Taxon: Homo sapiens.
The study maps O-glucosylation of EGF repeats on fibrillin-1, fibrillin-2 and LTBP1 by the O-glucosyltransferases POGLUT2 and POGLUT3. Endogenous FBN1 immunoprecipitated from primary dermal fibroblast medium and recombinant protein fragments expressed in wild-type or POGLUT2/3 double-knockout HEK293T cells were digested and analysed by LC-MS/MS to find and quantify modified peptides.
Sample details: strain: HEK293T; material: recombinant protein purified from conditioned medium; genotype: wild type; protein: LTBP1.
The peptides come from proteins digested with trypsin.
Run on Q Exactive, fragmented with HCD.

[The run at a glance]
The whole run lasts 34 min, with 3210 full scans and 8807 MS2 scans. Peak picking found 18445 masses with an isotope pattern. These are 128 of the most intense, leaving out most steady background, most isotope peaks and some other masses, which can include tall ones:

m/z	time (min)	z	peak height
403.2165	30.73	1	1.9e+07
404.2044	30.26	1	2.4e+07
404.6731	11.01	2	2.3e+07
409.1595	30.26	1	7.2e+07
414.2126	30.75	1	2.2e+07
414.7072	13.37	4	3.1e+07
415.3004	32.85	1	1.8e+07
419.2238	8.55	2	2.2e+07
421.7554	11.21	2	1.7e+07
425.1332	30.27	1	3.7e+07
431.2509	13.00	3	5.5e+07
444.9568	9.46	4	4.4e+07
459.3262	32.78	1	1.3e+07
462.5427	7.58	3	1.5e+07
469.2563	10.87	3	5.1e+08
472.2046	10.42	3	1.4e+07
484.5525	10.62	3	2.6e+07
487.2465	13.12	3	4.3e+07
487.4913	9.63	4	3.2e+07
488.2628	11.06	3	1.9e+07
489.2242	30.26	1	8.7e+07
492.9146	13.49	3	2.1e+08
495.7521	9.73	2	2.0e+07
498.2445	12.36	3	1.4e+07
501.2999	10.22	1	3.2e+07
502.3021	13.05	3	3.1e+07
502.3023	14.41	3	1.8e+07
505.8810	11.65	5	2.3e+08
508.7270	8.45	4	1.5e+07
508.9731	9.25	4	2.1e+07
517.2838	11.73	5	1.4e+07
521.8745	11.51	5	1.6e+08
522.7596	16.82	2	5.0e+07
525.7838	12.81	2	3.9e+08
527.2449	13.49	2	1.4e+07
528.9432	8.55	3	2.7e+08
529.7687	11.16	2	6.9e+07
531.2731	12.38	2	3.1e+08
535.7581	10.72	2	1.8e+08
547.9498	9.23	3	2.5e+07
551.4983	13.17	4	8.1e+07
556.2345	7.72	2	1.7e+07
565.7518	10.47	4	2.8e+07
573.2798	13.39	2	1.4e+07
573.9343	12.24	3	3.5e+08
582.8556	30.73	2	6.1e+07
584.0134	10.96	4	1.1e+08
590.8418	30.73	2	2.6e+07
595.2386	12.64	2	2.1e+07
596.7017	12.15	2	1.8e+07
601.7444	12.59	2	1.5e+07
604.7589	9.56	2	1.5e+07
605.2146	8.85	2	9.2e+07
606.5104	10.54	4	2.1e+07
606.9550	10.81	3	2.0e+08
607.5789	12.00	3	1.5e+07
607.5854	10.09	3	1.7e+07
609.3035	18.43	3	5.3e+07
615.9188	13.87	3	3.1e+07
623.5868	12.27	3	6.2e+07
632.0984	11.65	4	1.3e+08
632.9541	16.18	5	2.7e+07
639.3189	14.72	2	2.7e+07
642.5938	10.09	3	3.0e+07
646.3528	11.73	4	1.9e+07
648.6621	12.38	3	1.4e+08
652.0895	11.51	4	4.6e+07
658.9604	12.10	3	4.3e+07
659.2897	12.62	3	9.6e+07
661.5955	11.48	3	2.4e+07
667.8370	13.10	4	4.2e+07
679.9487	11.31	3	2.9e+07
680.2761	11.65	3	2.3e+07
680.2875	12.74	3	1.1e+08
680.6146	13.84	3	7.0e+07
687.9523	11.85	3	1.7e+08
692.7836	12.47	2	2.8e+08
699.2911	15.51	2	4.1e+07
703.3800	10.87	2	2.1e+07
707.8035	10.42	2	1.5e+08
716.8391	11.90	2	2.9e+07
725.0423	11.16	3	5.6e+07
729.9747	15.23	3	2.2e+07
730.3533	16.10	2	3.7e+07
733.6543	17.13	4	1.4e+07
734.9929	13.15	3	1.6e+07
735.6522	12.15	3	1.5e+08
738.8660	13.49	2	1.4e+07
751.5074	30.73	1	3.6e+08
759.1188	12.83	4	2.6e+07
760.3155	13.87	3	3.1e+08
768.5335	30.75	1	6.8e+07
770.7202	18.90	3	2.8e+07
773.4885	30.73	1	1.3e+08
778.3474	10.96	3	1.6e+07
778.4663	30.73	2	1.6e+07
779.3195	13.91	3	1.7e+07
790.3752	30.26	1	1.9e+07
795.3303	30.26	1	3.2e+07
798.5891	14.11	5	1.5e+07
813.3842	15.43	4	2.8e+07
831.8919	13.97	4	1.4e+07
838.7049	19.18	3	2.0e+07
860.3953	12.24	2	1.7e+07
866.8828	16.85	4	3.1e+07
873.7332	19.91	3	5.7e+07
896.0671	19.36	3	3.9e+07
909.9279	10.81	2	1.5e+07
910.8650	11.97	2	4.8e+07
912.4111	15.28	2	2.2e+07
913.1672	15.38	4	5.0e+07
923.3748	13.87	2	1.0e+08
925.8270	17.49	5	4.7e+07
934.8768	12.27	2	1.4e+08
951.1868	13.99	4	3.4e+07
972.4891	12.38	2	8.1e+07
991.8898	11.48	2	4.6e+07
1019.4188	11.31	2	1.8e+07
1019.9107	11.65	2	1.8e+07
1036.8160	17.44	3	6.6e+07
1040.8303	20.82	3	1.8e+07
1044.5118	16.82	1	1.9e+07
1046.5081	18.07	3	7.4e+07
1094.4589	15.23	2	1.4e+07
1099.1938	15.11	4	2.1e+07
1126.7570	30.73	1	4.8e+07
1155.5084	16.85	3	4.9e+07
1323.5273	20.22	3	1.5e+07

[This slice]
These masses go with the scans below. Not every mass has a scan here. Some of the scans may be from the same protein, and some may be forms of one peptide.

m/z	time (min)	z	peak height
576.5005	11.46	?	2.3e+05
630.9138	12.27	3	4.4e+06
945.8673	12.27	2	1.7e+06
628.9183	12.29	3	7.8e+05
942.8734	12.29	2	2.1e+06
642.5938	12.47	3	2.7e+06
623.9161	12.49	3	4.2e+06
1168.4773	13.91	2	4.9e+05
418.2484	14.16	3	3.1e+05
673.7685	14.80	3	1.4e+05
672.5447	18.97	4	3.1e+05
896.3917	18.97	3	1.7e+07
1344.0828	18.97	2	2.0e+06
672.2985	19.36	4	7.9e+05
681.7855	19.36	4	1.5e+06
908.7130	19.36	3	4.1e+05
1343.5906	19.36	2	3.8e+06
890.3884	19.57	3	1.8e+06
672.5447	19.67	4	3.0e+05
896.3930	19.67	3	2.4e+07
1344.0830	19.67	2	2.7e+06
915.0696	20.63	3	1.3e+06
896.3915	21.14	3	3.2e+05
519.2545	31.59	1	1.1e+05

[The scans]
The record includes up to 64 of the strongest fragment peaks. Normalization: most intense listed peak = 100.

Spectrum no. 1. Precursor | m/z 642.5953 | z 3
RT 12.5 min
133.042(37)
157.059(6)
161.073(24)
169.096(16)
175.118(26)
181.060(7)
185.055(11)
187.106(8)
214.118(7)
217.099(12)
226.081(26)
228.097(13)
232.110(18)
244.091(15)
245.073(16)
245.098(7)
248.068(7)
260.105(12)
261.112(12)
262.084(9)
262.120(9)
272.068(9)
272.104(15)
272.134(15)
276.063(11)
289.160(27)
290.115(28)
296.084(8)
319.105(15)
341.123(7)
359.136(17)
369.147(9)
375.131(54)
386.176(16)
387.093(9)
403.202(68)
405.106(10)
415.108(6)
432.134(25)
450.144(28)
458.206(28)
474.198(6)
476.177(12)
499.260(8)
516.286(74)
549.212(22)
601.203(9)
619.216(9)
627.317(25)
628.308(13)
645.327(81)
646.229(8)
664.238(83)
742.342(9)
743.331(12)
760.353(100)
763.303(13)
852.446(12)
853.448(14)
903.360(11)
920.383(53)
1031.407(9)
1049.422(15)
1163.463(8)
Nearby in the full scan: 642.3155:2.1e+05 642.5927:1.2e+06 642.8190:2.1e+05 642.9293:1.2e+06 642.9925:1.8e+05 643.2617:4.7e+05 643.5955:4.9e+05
Peak assignments: y1 = 175.118, y2 = 289.160, y3 = 403.202, y4 = 516.286, y5 = 645.327, y6 = 760.353, y7 = 920.383, y8 = 1049.422, y9 = 1163.463, b2 = 290.115, b3 = 450.144, b4 = 549.212, b5 = 664.238, b6 = 763.303, y2-17 = 272.134, y3-17 = 386.176, y4-17 = 499.260, y5-18 = 627.317, y6-18 = 742.342, y6-17 = 743.331, y7-17 = 903.360, y8-18 = 1031.407, b2-18 = 272.104, b3-18 = 432.134, b5-18 = 646.229, a1 = 161.073, a2 = 262.120, internal VN = 214.118, internal NE-18 = 226.081, internal C[Carbamidomethyl]V-28 = 232.110, internal NE = 244.091, internal DE = 245.073, internal C[Carbamidomethyl]D-28 = 248.068, internal C[Carbamidomethyl]V = 260.105, internal TC[Carbamidomethyl] = 262.084, internal C[Carbamidomethyl]D = 276.063, internal C[Carbamidomethyl]VD = 375.131, internal EC[Carbamidomethyl]D-18 = 387.093, internal EC[Carbamidomethyl]D = 405.106, internal C[Carbamidomethyl]VDV = 474.198, internal TC[Carbamidomethyl]VD = 476.177, imm C(cam) = 133.042
Sequences that fit:
  [Carbamidomethyl]-MTC[Carbamidomethyl]VDVNEC[Carbamidomethyl]DELNNR	0.70
  something unlisted	0.30

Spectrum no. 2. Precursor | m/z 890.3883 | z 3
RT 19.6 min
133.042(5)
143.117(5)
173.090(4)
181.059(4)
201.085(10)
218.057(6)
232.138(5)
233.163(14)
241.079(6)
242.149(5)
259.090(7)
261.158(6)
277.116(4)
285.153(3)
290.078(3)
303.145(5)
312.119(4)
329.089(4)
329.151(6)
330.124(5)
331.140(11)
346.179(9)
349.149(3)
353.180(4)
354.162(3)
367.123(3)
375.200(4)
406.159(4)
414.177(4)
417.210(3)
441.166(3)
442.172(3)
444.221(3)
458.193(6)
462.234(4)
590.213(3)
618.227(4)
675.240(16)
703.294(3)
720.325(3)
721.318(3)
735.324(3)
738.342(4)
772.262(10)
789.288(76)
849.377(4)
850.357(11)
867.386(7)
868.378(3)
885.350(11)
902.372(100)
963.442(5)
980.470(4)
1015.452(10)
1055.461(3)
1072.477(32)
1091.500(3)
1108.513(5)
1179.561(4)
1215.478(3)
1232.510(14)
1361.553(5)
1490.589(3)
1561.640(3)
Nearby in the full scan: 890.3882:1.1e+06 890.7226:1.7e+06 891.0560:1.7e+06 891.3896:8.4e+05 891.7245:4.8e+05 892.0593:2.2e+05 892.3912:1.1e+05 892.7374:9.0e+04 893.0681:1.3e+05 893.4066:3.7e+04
Peak assignments: y2 = 232.138, y3 = 329.151, y4 = 458.193, y5 = 618.227, y6 = 675.240, y7 = 789.288, y8 = 902.372, y9 = 1015.452, y10 = 1072.477, y11 = 1232.510, y12 = 1361.553, y13 = 1490.589, y14 = 1561.640, b2 = 261.158, b3 = 375.200, b4 = 462.234, b6 = 738.342, b7 = 867.386, b8 = 980.470, b9 = 1108.513, b10 = 1179.561, y4-17 = 441.166, y7-17 = 772.262, y8-17 = 885.350, y10-17 = 1055.461, y11-17 = 1215.478, b4-18 = 444.221, b6-18 = 720.325, b6-17 = 721.318, b7-18 = 849.377, b7-17 = 850.357, b8-17 = 963.442, b9-17 = 1091.500, a2 = 233.163, internal AE-28 = 173.090, internal AE = 201.085, internal C[Carbamidomethyl]G = 218.057, internal EE-18 = 241.079, internal LQ = 242.149, internal EE = 259.090, internal FE = 277.116, internal LNG = 285.153, internal EC[Carbamidomethyl] = 290.078, internal C[Carbamidomethyl]GI = 331.140, internal NSF = 349.149, internal FEE = 406.159, imm C(cam) = 133.042
Sequences that fit:
  FLNSFEELQAEEC[Carbamidomethyl]GILNGC[Carbamidomethyl]EN[Ammonia-loss]GR	0.70
  something unlisted	0.30

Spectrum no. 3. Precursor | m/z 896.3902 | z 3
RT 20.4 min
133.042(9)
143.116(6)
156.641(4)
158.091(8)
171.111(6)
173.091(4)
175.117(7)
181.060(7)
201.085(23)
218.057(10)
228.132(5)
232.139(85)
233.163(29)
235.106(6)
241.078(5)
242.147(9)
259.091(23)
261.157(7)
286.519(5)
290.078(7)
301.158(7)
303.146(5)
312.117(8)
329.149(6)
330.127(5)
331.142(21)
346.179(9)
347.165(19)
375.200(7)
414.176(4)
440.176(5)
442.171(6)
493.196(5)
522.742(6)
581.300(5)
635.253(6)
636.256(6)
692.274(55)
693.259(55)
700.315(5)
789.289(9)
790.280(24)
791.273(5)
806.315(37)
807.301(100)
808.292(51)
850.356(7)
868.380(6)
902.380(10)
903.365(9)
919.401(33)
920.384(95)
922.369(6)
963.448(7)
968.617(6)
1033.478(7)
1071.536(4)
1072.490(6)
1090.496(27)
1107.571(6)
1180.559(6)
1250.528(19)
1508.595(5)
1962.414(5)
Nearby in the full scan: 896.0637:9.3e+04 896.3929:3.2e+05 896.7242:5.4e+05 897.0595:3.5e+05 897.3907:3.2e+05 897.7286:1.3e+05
Peak assignments: y1 = 175.117, y2 = 232.139, y3 = 347.165, y6 = 693.259, y7 = 807.301, y8 = 920.384, y9 = 1033.478, y10 = 1090.496, y11 = 1250.528, y13 = 1508.595, b2 = 261.157, b3 = 375.200, y1-17 = 158.091, y7-18 = 789.289, y7-17 = 790.280, y8-18 = 902.380, y8-17 = 903.365, y10-18 = 1072.490, b7-17 = 850.356, b8-17 = 963.448, a2 = 233.163, internal GI-28 = 143.116, internal GI = 171.111, internal AE-28 = 173.091, internal AE = 201.085, internal C[Carbamidomethyl]G = 218.057, internal LN = 228.132, internal SF = 235.106, internal EE-18 = 241.078, internal LQ = 242.147, internal EE = 259.091, internal EC[Carbamidomethyl] = 290.078, internal AEE-18 = 312.117, internal AEE = 330.127, internal C[Carbamidomethyl]GI = 331.142, imm C(cam) = 133.042
Sequences that fit:
  FLNSFEELQAEEC[Carbamidomethyl]GILNGC[Carbamidomethyl]EN[Deamidated]GR	0.70
  FLNSFEELQAEEC[Carbamidomethyl]GILN[Deamidated]GC[Carbamidomethyl]ENGR	0.30

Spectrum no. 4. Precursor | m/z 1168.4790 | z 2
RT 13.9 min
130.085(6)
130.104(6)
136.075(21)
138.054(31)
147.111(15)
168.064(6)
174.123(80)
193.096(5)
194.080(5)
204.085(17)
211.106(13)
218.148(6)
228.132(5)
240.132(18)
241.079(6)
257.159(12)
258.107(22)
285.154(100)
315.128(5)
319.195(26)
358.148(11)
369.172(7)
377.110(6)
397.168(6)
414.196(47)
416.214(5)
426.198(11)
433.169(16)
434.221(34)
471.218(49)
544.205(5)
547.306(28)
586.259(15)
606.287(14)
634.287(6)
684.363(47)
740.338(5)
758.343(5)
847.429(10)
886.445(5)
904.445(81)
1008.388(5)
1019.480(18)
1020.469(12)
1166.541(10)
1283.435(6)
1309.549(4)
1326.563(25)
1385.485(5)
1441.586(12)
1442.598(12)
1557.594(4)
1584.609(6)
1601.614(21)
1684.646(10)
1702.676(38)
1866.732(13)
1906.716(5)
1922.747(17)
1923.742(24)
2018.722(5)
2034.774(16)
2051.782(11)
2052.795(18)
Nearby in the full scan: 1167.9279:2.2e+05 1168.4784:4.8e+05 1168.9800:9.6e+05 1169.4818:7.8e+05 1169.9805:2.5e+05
Peak assignments: y1 = 147.111, y2 = 218.148, y3 = 319.195, y4 = 434.221, y5 = 547.306, y6 = 684.363, y7 = 847.429, y8 = 904.445, y9 = 1019.480, y10 = 1166.541, y11 = 1326.563, y12 = 1441.586, y13 = 1601.614, y14 = 1702.676, y16 = 1922.747, y17 = 2051.782, b2 = 285.154, b3 = 414.196, b4 = 471.218, b5 = 634.287, y1-17 = 130.085, y4-18 = 416.214, y8-18 = 886.445, y11-17 = 1309.549, y13-17 = 1584.609, y14-18 = 1684.646, y17-17 = 2034.774, b3-17 = 397.168, a2 = 257.159, a5 = 606.287, internal QE = 258.107, internal QEG = 315.128, internal GYH = 358.148, internal TC[Carbamidomethyl]D = 377.110, imm Y = 136.075, y12 13C = 1442.598, y16 13C = 1923.742, y17 13C = 2052.795
Sequences that fit:
  [Carbamidomethyl]-VQEGYTC[Carbamidomethyl]DC[Carbamidomethyl]FDGYHLDTAK	0.75
  something unlisted	0.25

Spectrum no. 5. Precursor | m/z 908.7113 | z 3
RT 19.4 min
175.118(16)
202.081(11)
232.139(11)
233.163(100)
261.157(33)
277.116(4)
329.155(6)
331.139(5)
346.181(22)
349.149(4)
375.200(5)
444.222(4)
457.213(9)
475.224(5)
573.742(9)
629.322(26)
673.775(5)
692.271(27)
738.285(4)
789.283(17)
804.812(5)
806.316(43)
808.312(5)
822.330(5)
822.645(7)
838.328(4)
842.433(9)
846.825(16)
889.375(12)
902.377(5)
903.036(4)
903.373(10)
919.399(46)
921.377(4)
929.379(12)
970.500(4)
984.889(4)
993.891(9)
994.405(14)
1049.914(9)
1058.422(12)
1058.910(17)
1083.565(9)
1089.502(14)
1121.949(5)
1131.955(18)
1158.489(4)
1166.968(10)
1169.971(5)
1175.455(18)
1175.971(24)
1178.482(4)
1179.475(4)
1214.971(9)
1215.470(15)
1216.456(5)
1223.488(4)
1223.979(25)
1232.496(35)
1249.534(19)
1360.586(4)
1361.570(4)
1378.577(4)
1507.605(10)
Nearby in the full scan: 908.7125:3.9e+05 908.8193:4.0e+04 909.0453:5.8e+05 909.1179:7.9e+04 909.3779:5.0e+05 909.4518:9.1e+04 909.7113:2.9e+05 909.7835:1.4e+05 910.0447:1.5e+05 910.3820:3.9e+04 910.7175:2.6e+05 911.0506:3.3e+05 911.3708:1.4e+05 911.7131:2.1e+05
Peak assignments: y1 = 175.118, y2 = 232.139, y3 = 346.181, y4 = 475.224, y6 = 692.271, y7 = 806.316, y8 = 919.399, y10 = 1089.502, y11 = 1249.534, y12 = 1378.577, y16^2 = 929.379, y17^2 = 993.891, y18^2 = 1058.422, y19^2 = 1131.955, y20^2 = 1175.455, y21^2 = 1232.496, b2 = 261.157, b3 = 375.200, y3-17 = 329.155, y4-18 = 457.213, y7-17 = 789.283, y8-17 = 902.377, y17-18^2 = 984.889, y18-17^2 = 1049.914, y20-17^2 = 1166.968, y21-18^2 = 1223.488, y21-17^2 = 1223.979, b4-18 = 444.222, a2 = 233.163, parent-17^3 = 903.036, internal NS = 202.081, internal FE = 277.116, internal C[Carbamidomethyl]GI = 331.139, internal NSF = 349.149, parent-17^3 13C = 903.373
Sequences that fit:
  FLNSFEELQAEEC[Carbamidomethyl]GILNGC[Carbamidomethyl]ENGR plus a calcium ion in place of two protons (+37.947 Da), site not determined	0.90

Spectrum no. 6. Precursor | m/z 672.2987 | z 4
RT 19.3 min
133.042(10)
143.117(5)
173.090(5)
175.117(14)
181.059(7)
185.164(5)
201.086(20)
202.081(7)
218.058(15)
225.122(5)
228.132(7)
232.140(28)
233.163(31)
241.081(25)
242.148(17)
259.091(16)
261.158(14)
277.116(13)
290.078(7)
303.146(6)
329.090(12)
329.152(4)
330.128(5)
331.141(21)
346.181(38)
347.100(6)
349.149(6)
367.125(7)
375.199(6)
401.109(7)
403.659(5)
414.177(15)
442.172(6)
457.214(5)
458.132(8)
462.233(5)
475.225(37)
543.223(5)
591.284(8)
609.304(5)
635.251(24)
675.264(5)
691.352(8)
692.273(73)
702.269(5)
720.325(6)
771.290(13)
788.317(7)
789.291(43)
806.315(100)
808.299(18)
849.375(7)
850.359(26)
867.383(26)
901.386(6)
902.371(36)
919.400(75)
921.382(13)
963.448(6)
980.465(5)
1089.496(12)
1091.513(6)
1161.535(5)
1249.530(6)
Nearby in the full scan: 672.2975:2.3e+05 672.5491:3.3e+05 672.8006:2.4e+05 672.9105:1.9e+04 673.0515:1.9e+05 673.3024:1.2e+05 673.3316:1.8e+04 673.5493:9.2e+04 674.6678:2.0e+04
Against scan 5, this peptide measures about 37.95 Da lighter. Recurring here: that scan's y2, y3, y4, y6, y7, y8, y10 and y11.
Peak assignments: y1 = 175.117, y2 = 232.140, y3 = 346.181, y4 = 475.225, y5 = 635.251, y6 = 692.273, y7 = 806.315, y7^2 = 403.659, y8 = 919.400, y10 = 1089.496, y11 = 1249.530, b2 = 261.158, b3 = 375.199, b4 = 462.233, b5 = 609.304, b7 = 867.383, b8 = 980.465, y3-17 = 329.152, y4-18 = 457.214, y7-17 = 789.291, y8-18 = 901.386, y8-17 = 902.371, b5-18 = 591.284, b6-18 = 720.325, b7-18 = 849.375, b7-17 = 850.359, b8-17 = 963.448, a2 = 233.163, internal AE-28 = 173.090, internal AE = 201.086, internal NS = 202.081, internal C[Carbamidomethyl]G = 218.058, internal LN = 228.132, internal EE-18 = 241.081, internal LQ = 242.148, internal EE = 259.091, internal FE = 277.116, internal EC[Carbamidomethyl] = 290.078, internal EC[Carbamidomethyl]G-18 = 329.090, internal AEE = 330.128, internal C[Carbamidomethyl]GI = 331.141, internal EC[Carbamidomethyl]G = 347.100, internal NSF = 349.149, imm C(cam) = 133.042
Sequences that fit:
  FLNSFEELQAEEC[Carbamidomethyl]GILNGC[Carbamidomethyl]ENGR	0.99

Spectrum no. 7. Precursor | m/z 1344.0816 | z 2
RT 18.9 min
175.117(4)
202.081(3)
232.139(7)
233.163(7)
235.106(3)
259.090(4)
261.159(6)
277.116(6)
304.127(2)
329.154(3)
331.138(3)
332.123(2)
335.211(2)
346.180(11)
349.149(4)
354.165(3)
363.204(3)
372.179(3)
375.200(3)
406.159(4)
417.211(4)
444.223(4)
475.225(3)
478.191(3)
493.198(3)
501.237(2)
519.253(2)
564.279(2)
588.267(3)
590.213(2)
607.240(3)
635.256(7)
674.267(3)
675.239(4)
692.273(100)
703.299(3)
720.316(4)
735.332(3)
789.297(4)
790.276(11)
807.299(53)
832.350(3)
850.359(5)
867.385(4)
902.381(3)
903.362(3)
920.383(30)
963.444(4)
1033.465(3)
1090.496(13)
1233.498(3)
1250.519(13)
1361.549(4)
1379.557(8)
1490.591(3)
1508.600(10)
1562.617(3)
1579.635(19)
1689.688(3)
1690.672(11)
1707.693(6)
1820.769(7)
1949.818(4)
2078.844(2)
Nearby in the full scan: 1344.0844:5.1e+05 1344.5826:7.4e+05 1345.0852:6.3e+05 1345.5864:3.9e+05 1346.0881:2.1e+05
Compared with scan 6, the neutral mass is about 0.98 Da heavier. Recurring here: scan 6's b3, b7, y1, y2, y3, y4, y5 and y6. Moved by the same mass: that scan's y7 to 807.299, y8 to 920.383, y10 to 1090.496, y11 to 1250.519.
Peak assignments: y1 = 175.117, y2 = 232.139, y3 = 346.180, y4 = 475.225, y5 = 635.256, y6 = 692.273, y7 = 807.299, y8 = 920.383, y9 = 1033.465, y10 = 1090.496, y11 = 1250.519, y12 = 1379.557, y13 = 1508.600, y14 = 1579.635, y15 = 1707.693, y16 = 1820.769, y17 = 1949.818, y18 = 2078.844, b2 = 261.159, b3 = 375.200, b7 = 867.385, y3-17 = 329.154, y6-18 = 674.267, y7-17 = 790.276, y8-17 = 903.362, y11-17 = 1233.498, y12-18 = 1361.549, y13-18 = 1490.591, y14-17 = 1562.617, y15-18 = 1689.688, y15-17 = 1690.672, b4-18 = 444.223, b7-17 = 850.359, b8-17 = 963.444, a2 = 233.163, internal NS = 202.081, internal SF = 235.106, internal EE = 259.090, internal FE = 277.116, internal C[Carbamidomethyl]GI = 331.138, internal NSF = 349.149, internal FEE = 406.159, internal NSFE = 478.191
Sequences that fit:
  FLNSFEELQAEEC[Carbamidomethyl]GILN[Deamidated]GC[Carbamidomethyl]ENGR	0.99

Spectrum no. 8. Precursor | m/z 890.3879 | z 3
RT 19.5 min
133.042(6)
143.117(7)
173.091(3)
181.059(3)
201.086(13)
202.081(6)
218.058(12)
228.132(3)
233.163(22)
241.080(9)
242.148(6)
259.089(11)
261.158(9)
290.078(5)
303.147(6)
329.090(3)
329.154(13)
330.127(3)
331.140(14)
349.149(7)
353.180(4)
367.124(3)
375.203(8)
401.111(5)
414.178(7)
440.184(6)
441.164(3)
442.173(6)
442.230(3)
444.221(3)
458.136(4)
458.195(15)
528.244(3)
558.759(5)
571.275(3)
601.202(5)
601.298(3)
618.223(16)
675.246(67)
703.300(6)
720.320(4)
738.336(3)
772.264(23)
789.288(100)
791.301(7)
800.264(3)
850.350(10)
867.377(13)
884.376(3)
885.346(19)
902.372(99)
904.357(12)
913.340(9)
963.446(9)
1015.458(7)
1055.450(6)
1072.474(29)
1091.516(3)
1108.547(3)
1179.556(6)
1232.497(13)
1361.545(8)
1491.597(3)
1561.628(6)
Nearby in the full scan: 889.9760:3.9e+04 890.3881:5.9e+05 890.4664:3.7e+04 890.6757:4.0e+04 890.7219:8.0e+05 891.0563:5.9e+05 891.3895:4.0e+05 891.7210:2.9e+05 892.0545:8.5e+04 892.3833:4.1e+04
Against scan 6, the neutral mass is about 17.02 Da lighter. Shared peaks include scan 6's b2, b3 and b7. Moved by the same mass: scan 6's y3 to 329.154, y4 to 458.195, y5 to 618.223, y6 to 675.246, y7 to 789.288.
Peak assignments: y3 = 329.154, y4 = 458.195, y5 = 618.223, y6 = 675.246, y7 = 789.288, y8 = 902.372, y9 = 1015.458, y10 = 1072.474, y11 = 1232.497, y12 = 1361.545, y14 = 1561.628, b2 = 261.158, b3 = 375.203, b6 = 738.336, b7 = 867.377, b10 = 1179.556, y4-18 = 440.184, y4-17 = 441.164, y5-17 = 601.202, y7-17 = 772.264, y8-17 = 885.346, y10-17 = 1055.450, b4-18 = 444.221, b6-18 = 720.320, b7-17 = 850.350, b8-17 = 963.446, a2 = 233.163, parent-18^3 = 884.376, internal AE-28 = 173.091, internal AE = 201.086, internal NS = 202.081, internal C[Carbamidomethyl]G = 218.058, internal LN = 228.132, internal EE-18 = 241.080, internal LQ = 242.148, internal EE = 259.089, internal EC[Carbamidomethyl] = 290.078, internal AEE = 330.127, internal C[Carbamidomethyl]GI = 331.140, internal NSF = 349.149, imm C(cam) = 133.042
Sequences that fit:
  FLNSFEELQAEEC[Carbamidomethyl]GILNGC[Carbamidomethyl]EN[Ammonia-loss]GR	0.70
  something unlisted	0.30

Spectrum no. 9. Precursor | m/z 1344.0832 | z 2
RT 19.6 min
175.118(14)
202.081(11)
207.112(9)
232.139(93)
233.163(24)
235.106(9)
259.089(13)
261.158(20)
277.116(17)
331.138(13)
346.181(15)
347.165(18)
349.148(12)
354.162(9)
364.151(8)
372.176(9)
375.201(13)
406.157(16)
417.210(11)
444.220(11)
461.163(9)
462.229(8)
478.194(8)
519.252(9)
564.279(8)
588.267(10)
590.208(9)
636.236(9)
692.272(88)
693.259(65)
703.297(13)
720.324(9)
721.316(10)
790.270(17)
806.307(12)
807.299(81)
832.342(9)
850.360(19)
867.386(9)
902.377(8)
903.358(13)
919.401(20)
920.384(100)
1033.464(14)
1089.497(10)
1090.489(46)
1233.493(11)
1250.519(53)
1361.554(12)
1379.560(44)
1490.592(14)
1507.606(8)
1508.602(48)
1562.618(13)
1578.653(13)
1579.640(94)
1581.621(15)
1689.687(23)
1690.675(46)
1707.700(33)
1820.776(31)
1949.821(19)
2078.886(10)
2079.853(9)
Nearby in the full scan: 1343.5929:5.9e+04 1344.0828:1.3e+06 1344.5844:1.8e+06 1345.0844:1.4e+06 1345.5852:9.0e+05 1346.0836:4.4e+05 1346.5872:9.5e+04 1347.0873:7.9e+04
The same precursor as scan 7. A modification may sit on another residue here, which would move the fragments between the two sites. The peaks in common include that scan's y10, y11, y12, y13, y14, y15, y16 and y17.
Peak assignments: y1 = 175.118, y2 = 232.139, y3 = 347.165, y5 = 636.236, y6 = 693.259, y7 = 807.299, y8 = 920.384, y9 = 1033.464, y10 = 1090.489, y11 = 1250.519, y12 = 1379.560, y13 = 1508.602, y14 = 1579.640, y15 = 1707.700, y16 = 1820.776, y17 = 1949.821, b2 = 261.158, b3 = 375.201, b4 = 462.229, b7 = 867.386, y7-17 = 790.270, y8-18 = 902.377, y8-17 = 903.358, y11-17 = 1233.493, y12-18 = 1361.554, y13-18 = 1490.592, y14-17 = 1562.618, y15-18 = 1689.687, y15-17 = 1690.675, b4-18 = 444.220, b6-18 = 720.324, b6-17 = 721.316, b7-17 = 850.360, a2 = 233.163, internal NS = 202.081, internal SF-28 = 207.112, internal SF = 235.106, internal EE = 259.089, internal FE = 277.116, internal NSF-18 = 331.138, internal NSF = 349.148, internal EEL-18 = 354.162, internal SFE = 364.151, internal EEL = 372.176, internal FEE = 406.157, internal NSFE = 478.194
Sequences that fit:
  FLNSFEELQAEEC[Carbamidomethyl]GILNGC[Carbamidomethyl]EN[Deamidated]GR	0.98

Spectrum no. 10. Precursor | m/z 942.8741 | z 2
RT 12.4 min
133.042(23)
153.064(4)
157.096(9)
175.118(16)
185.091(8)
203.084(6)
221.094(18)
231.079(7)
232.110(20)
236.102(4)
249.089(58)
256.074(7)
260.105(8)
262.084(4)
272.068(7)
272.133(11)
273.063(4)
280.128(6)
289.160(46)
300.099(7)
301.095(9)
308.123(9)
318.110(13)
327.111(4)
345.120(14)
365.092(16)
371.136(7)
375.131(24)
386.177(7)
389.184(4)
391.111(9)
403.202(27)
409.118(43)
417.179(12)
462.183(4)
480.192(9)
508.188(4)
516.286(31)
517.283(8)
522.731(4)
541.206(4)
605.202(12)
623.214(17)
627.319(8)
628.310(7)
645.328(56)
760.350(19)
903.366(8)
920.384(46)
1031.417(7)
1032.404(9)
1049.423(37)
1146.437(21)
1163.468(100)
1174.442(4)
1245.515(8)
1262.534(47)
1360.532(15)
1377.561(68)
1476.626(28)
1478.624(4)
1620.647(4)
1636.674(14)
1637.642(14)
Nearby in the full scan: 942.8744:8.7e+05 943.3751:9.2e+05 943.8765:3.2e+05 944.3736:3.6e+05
Peak assignments: y1 = 175.118, y2 = 289.160, y3 = 403.202, y4 = 516.286, y5 = 645.328, y6 = 760.350, y7 = 920.384, y8 = 1049.423, y9 = 1163.468, y10 = 1262.534, y11 = 1377.561, y12 = 1476.626, y13 = 1636.674, b2 = 249.089, b3 = 409.118, b4 = 508.188, b5 = 623.214, y2-17 = 272.133, y3-17 = 386.177, y5-18 = 627.319, y8-18 = 1031.417, y8-17 = 1032.404, y9-17 = 1146.437, y10-17 = 1245.515, y11-17 = 1360.532, b2-64 = 185.091, b2-18 = 231.079, b3-64 = 345.120, b3-18 = 391.111, b5-18 = 605.202, a2 = 221.094, a4 = 480.192, internal C[Carbamidomethyl]V-28 = 232.110, internal C[Carbamidomethyl]V = 260.105, internal TC[Carbamidomethyl] = 262.084, internal C[Carbamidomethyl]VD = 375.131, imm C(cam) = 133.042
Sequences that fit:
  M[Oxidation]TC[Carbamidomethyl]VDVNEC[Carbamidomethyl]DELNNR	0.99

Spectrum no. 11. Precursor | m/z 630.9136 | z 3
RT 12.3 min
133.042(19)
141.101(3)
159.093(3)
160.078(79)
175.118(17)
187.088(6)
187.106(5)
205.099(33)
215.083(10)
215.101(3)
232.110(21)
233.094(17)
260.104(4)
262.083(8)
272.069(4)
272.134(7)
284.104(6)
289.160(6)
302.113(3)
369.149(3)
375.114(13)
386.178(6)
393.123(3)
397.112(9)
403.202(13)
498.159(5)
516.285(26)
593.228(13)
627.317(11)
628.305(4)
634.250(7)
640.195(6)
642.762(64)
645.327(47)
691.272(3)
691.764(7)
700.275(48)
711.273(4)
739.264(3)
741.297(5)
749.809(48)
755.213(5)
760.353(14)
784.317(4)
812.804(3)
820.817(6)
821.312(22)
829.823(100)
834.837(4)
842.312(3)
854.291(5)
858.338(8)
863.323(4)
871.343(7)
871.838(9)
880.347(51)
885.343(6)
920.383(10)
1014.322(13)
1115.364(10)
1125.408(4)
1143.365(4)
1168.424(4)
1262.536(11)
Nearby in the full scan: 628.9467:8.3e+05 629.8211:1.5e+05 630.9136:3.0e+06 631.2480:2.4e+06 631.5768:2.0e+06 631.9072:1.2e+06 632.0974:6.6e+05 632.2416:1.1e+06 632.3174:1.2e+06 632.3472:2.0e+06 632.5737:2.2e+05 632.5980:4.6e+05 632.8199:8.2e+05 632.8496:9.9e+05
Relative to scan 10, the neutral mass is about 5.99 Da heavier. Shared peaks include that scan's y1, y2, y3, y4, y5, y6, y7 and y10.
Peak assignments: y1 = 175.118, y2 = 289.160, y3 = 403.202, y4 = 516.285, y5 = 645.327, y6 = 760.353, y7 = 920.383, y10 = 1262.536, y11^2 = 700.275, y12^2 = 749.809, y13^2 = 829.823, y14^2 = 880.347, b2 = 233.094, b3 = 393.123, b7 = 842.312, y2-17 = 272.134, y3-17 = 386.178, y5-18 = 627.317, y5-17 = 628.305, y11-18^2 = 691.272, y11-17^2 = 691.764, y12-17^2 = 741.297, y13-18^2 = 820.817, y13-17^2 = 821.312, y14-18^2 = 871.343, y14-17^2 = 871.838, b2-18 = 215.083, b3-18 = 375.114, a2 = 205.099, internal C[Carbamidomethyl]V-28 = 232.110, internal C[Carbamidomethyl]V = 260.104, internal TC[Carbamidomethyl] = 262.083, internal C[Carbamidomethyl]VD[Cation:Na] = 397.112, internal TC[Carbamidomethyl]VD[Cation:Na] = 498.159, imm C(cam) = 133.042
Sequences that fit:
  MTC[Carbamidomethyl]VDVNEC[Carbamidomethyl]DELNNR plus a sodium ion in place of a proton (+21.982 Da), site not determined	0.90

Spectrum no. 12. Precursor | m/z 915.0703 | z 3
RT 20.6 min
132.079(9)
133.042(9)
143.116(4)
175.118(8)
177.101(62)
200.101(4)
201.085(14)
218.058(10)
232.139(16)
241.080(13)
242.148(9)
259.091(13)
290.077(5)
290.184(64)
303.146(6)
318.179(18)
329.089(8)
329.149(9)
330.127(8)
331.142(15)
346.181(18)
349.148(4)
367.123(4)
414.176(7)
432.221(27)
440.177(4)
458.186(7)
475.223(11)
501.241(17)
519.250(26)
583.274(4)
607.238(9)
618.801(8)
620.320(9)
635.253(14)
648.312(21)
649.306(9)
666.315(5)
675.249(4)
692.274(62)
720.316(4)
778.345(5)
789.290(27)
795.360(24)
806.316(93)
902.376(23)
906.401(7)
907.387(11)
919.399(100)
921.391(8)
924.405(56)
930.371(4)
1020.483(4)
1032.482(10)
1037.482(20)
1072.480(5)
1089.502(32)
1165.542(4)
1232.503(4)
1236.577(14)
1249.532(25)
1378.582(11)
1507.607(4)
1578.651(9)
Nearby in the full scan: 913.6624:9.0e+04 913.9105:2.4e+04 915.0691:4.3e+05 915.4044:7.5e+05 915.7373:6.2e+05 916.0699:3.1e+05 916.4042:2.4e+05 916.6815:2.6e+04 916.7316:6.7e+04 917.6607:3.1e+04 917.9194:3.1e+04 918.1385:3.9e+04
Against scan 6, this peptide measures about 57.02 Da heavier. Shared peaks include that scan's y3, y4, y5, y6, y7, y8, y10 and y11. Shifted by that mass: scan 6's b2 to 318.179, b3 to 432.221, b4 to 519.250, b5 to 666.315, b7 to 924.405.
Peak assignments: y1 = 175.118, y2 = 232.139, y3 = 346.181, y4 = 475.223, y5 = 635.253, y6 = 692.274, y7 = 806.316, y8 = 919.399, y9 = 1032.482, y10 = 1089.502, y11 = 1249.532, y12 = 1378.582, y13 = 1507.607, y14 = 1578.651, b2 = 318.179, b3 = 432.221, b4 = 519.250, b5 = 666.315, b6 = 795.360, b7 = 924.405, b8 = 1037.482, b9 = 1165.542, b10 = 1236.577, y6-17 = 675.249, y7-17 = 789.290, y8-17 = 902.376, y10-17 = 1072.480, y11-17 = 1232.503, b4-18 = 501.241, b5-18 = 648.312, b7-18 = 906.401, a1 = 177.101, a2 = 290.184, internal QA = 200.101, internal AE = 201.085, internal C[Carbamidomethyl]G = 218.058, internal EE-18 = 241.080, internal LQ = 242.148, internal EE = 259.091, internal EC[Carbamidomethyl] = 290.077, internal AEE = 330.127, internal C[Carbamidomethyl]GI = 331.142, internal NSF = 349.148, internal QAEE = 458.186, imm C(cam) = 133.042
Sequences that fit:
  [Carbamidomethyl]-FLNSFEELQAEEC[Carbamidomethyl]GILNGC[Carbamidomethyl]ENGR	0.70
  something unlisted	0.30

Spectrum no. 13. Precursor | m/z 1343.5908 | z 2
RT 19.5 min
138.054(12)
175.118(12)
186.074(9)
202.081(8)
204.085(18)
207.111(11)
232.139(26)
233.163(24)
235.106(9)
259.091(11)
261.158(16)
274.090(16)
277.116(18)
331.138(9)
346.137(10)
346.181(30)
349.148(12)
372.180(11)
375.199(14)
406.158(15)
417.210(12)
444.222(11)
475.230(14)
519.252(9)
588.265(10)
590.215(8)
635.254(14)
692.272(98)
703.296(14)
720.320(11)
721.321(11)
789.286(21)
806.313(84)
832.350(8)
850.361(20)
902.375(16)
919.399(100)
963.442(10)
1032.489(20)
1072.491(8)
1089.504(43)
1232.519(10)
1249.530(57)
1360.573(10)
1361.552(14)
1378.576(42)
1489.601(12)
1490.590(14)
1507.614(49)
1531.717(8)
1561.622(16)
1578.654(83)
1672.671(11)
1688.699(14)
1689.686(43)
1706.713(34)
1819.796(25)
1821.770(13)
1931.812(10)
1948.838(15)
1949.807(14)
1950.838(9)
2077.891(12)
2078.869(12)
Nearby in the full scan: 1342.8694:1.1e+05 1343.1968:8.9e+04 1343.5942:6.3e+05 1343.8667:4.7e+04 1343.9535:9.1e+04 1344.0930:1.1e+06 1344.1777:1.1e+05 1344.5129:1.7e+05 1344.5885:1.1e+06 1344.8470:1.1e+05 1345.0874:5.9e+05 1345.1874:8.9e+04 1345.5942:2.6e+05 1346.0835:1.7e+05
Same neutral mass as scan 6, in a different charge state and at about the same time. Shared peaks include that scan's y2, y3, y5, y6, y7, y8, y10 and y11.
Peak assignments: y1 = 175.118, y2 = 232.139, y3 = 346.181, y5 = 635.254, y6 = 692.272, y7 = 806.313, y8 = 919.399, y9 = 1032.489, y10 = 1089.504, y11 = 1249.530, y12 = 1378.576, y13 = 1507.614, y14 = 1578.654, y15 = 1706.713, y16 = 1819.796, y17 = 1948.838, y18 = 2077.891, b2 = 261.158, b3 = 375.199, y7-17 = 789.286, y8-17 = 902.375, y11-17 = 1232.519, y12-18 = 1360.573, y12-17 = 1361.552, y13-18 = 1489.601, y13-17 = 1490.590, y14-17 = 1561.622, y15-18 = 1688.699, y15-17 = 1689.686, y17-17 = 1931.812, b4-18 = 444.222, b6-17 = 721.321, b7-17 = 850.361, b8-17 = 963.442, a2 = 233.163, internal NS = 202.081, internal SF-28 = 207.111, internal SF = 235.106, internal EE = 259.091, internal FE = 277.116, internal NSF-18 = 331.138, internal NSF = 349.148, internal FEE = 406.158
Sequences that fit:
  FLNSFEELQAEEC[Carbamidomethyl]GILNGC[Carbamidomethyl]ENGR	0.99

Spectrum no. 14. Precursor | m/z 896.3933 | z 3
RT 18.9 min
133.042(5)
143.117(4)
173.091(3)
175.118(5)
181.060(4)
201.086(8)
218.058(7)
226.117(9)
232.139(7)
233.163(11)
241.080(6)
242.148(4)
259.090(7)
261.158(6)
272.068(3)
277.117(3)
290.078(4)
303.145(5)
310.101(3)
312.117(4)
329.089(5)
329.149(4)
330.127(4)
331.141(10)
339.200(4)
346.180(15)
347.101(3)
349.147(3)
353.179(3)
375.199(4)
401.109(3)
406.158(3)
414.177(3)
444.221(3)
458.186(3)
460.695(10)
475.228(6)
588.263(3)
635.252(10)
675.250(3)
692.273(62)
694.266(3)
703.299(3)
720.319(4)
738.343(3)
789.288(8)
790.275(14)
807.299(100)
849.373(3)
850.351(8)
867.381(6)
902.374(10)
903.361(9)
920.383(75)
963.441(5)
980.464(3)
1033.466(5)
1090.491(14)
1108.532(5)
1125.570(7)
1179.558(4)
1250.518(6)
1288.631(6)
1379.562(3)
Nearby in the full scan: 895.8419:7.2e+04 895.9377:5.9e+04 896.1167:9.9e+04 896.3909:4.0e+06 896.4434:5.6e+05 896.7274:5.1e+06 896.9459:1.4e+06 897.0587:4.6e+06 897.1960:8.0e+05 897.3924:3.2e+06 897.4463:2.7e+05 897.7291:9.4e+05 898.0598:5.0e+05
The same neutral mass as scan 9, at another charge. A modification may sit on another residue here, which would move the fragments between the two sites. The peaks in common include scan 9's y1, y2, y7, y8, y9, y10, y11 and y12.
Peak assignments: y1 = 175.118, y2 = 232.139, y3 = 346.180, y5 = 635.252, y6 = 692.273, y7 = 807.299, y8 = 920.383, y8^2 = 460.695, y9 = 1033.466, y10 = 1090.491, y11 = 1250.518, y12 = 1379.562, b2 = 261.158, b3 = 375.199, b6 = 738.343, b7 = 867.381, b8 = 980.464, b9 = 1108.532, b10 = 1179.558, y6-17 = 675.250, y7-18 = 789.288, y7-17 = 790.275, y8-18 = 902.374, y8-17 = 903.361, b4-18 = 444.221, b7-18 = 849.373, b7-17 = 850.351, b8-17 = 963.441, a2 = 233.163, internal AE-28 = 173.091, internal AE = 201.086, internal C[Carbamidomethyl]G = 218.058, internal EE-18 = 241.080, internal LQ = 242.148, internal EE = 259.090, internal EC[Carbamidomethyl]-18 = 272.068, internal FE = 277.117, internal EC[Carbamidomethyl] = 290.078, internal AEE-18 = 312.117, internal EC[Carbamidomethyl]G-18 = 329.089, internal AEE = 330.127, internal C[Carbamidomethyl]GI = 331.141, internal EC[Carbamidomethyl]G = 347.101, internal NSF = 349.147, internal FEE = 406.158, internal QAEE = 458.186, imm C(cam) = 133.042
Sequences that fit:
  FLNSFEELQAEEC[Carbamidomethyl]GILN[Deamidated]GC[Carbamidomethyl]ENGR	0.99

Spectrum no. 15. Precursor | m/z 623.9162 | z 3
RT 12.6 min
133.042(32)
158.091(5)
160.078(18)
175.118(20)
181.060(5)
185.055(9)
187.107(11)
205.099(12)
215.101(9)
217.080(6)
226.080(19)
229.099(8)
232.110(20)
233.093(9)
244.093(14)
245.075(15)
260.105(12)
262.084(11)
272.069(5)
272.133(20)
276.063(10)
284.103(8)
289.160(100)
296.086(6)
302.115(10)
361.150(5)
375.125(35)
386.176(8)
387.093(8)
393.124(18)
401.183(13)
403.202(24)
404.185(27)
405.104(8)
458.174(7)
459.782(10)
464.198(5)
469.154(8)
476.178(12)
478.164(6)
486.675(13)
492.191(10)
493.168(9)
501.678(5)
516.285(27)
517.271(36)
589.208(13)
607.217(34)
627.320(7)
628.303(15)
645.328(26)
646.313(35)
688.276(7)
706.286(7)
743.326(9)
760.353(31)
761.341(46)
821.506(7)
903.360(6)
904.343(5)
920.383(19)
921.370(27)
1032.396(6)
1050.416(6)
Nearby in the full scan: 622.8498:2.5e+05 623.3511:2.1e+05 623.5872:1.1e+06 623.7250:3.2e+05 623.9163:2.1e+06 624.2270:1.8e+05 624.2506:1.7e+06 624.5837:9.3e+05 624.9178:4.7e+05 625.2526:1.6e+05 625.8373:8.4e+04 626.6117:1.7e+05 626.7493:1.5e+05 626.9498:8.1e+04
Against scan 11, this peptide measures about 20.99 Da lighter. Shared peaks include that scan's b2, b3, y1 and y2.
Peak assignments: y1 = 175.118, y2 = 289.160, y3 = 404.185, y4 = 517.271, y5 = 646.313, y6 = 761.341, y7 = 921.370, y8 = 1050.416, b2 = 233.093, b3 = 393.124, b4 = 492.191, b5 = 607.217, b6 = 706.286, y1-17 = 158.091, y2-17 = 272.133, y3-18 = 386.176, y5-18 = 628.303, y6-18 = 743.326, y7-18 = 903.360, y7-17 = 904.343, y8-18 = 1032.396, b5-18 = 589.208, b6-18 = 688.276, a2 = 205.099, a4 = 464.198, internal VD-28 = 187.107, internal VD = 215.101, internal DE-28 = 217.080, internal NE-18 = 226.080, internal C[Carbamidomethyl]V-28 = 232.110, internal NE = 244.093, internal DE = 245.075, internal C[Carbamidomethyl]V = 260.105, internal TC[Carbamidomethyl] = 262.084, internal C[Carbamidomethyl]D = 276.063, internal TC[Carbamidomethyl]V = 361.150, internal EC[Carbamidomethyl]D-18 = 387.093, internal EC[Carbamidomethyl]D = 405.104, internal TC[Carbamidomethyl]VD = 476.178, imm C(cam) = 133.042
Sequences that fit:
  MTC[Carbamidomethyl]VDVNEC[Carbamidomethyl]DELN[Deamidated]NR	0.90

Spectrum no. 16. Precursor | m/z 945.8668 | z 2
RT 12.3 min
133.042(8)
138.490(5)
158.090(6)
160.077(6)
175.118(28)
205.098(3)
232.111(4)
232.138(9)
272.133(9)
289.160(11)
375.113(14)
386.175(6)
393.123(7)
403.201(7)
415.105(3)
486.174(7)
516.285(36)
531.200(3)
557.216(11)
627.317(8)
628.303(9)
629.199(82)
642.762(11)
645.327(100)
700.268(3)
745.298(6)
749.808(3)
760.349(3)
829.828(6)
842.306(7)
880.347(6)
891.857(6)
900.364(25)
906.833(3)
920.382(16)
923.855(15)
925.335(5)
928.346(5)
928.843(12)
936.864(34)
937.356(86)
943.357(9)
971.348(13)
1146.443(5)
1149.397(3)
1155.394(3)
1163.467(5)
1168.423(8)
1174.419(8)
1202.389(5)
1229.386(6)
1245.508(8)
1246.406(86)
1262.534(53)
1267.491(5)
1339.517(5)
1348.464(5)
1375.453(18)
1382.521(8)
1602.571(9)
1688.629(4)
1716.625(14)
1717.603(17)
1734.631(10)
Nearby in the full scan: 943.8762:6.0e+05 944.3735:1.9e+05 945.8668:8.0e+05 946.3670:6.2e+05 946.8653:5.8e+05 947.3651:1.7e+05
The same neutral mass as scan 11, at another charge and at about the same time. The peaks in common include scan 11's y5, y6, y7, y10, y11^2, y12^2, y13^2 and y14^2.
Peak assignments: y1 = 175.118, y2 = 289.160, y3 = 403.201, y4 = 516.285, y5 = 645.327, y6 = 760.349, y7 = 920.382, y9 = 1163.467, y10 = 1262.534, y11^2 = 700.268, y12^2 = 749.808, y13^2 = 829.828, y14^2 = 880.347, b3 = 393.123, b5 = 629.199, b7 = 842.306, b8 = 971.348, b10 = 1246.406, b11 = 1375.453, b13 = 1602.571, b14 = 1716.625, y1-17 = 158.090, y2-17 = 272.133, y3-17 = 386.175, y5-18 = 627.317, y5-17 = 628.303, y9-17 = 1146.443, y10-17 = 1245.508, y11-17 = 1382.521, b3-18 = 375.113, b10-17 = 1229.386, a2 = 205.098, a8 = 943.357, a14 = 1688.629, parent-18^2 = 936.864, parent-17^2 = 937.356, imm C(cam) = 133.042
Sequences that fit:
  MTC[Carbamidomethyl]VDVNEC[Carbamidomethyl]DELNNR with a sodium ion in place of a proton (+21.982 Da) (unlocalised)	0.90

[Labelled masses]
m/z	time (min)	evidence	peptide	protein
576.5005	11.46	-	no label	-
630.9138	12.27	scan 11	MTC[Carbamidomethyl]VDVNEC[Carbamidomethyl]DELNNR + a sodium ion in place of a proton (+21.982 Da) (site open)	LTBP1
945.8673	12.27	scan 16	MTC[Carbamidomethyl]VDVNEC[Carbamidomethyl]DELNNR, carrying a sodium ion in place of a proton (+21.982 Da) at an undetermined site	LTBP1
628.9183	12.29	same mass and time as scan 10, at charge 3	M[Oxidation]TC[Carbamidomethyl]VDVNEC[Carbamidomethyl]DELNNR	LTBP1
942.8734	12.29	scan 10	M[Oxidation]TC[Carbamidomethyl]VDVNEC[Carbamidomethyl]DELNNR	LTBP1
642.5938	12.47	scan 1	[Carbamidomethyl]-MTC[Carbamidomethyl]VDVNEC[Carbamidomethyl]DELNNR (uncertain)	LTBP1, if the peptide is right
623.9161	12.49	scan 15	MTC[Carbamidomethyl]VDVNEC[Carbamidomethyl]DELN[Deamidated]NR	LTBP1
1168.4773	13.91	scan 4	[Carbamidomethyl]-VQEGYTC[Carbamidomethyl]DC[Carbamidomethyl]FDGYHLDTAK (uncertain)	LTBP1, if the peptide is right
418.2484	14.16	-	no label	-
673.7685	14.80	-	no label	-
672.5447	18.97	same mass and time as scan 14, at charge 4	FLNSFEELQAEEC[Carbamidomethyl]GILN[Deamidated]GC[Carbamidomethyl]ENGR	LTBP1
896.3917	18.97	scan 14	FLNSFEELQAEEC[Carbamidomethyl]GILN[Deamidated]GC[Carbamidomethyl]ENGR	LTBP1
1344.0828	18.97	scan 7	FLNSFEELQAEEC[Carbamidomethyl]GILN[Deamidated]GC[Carbamidomethyl]ENGR	LTBP1
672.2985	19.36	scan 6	FLNSFEELQAEEC[Carbamidomethyl]GILNGC[Carbamidomethyl]ENGR	LTBP1
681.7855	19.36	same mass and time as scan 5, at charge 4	FLNSFEELQAEEC[Carbamidomethyl]GILNGC[Carbamidomethyl]ENGR + a calcium ion in place of two protons (+37.947 Da) (site open)	LTBP1
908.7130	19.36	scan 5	FLNSFEELQAEEC[Carbamidomethyl]GILNGC[Carbamidomethyl]ENGR and a calcium ion in place of two protons (+37.947 Da), position not fixed by the fragments	LTBP1
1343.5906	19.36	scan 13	FLNSFEELQAEEC[Carbamidomethyl]GILNGC[Carbamidomethyl]ENGR	LTBP1
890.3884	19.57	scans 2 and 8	FLNSFEELQAEEC[Carbamidomethyl]GILNGC[Carbamidomethyl]EN[Ammonia-loss]GR (uncertain)	LTBP1, if the peptide is right
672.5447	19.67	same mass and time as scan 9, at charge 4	FLNSFEELQAEEC[Carbamidomethyl]GILNGC[Carbamidomethyl]EN[Deamidated]GR	LTBP1
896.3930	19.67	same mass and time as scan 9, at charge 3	FLNSFEELQAEEC[Carbamidomethyl]GILNGC[Carbamidomethyl]EN[Deamidated]GR	LTBP1
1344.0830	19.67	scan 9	FLNSFEELQAEEC[Carbamidomethyl]GILNGC[Carbamidomethyl]EN[Deamidated]GR	LTBP1
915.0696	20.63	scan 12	[Carbamidomethyl]-FLNSFEELQAEEC[Carbamidomethyl]GILNGC[Carbamidomethyl]ENGR (uncertain)	LTBP1, if the peptide is right
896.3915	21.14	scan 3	FLNSFEELQAEEC[Carbamidomethyl]GILNGC[Carbamidomethyl]EN[Deamidated]GR (site uncertain)	LTBP1
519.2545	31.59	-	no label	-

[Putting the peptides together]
- Scans 3, 5, 6, 7, 9, 10, 11, 13, 14, 15 and 16: 2 peptides of Latent-transforming growth factor beta-binding protein 1 (LTBP1, Q14766). These scans cover residues 1613-1635 and 1658-1672 of its 1721 residues. Scans 1, 2, 4, 8 and 12 may belong here too.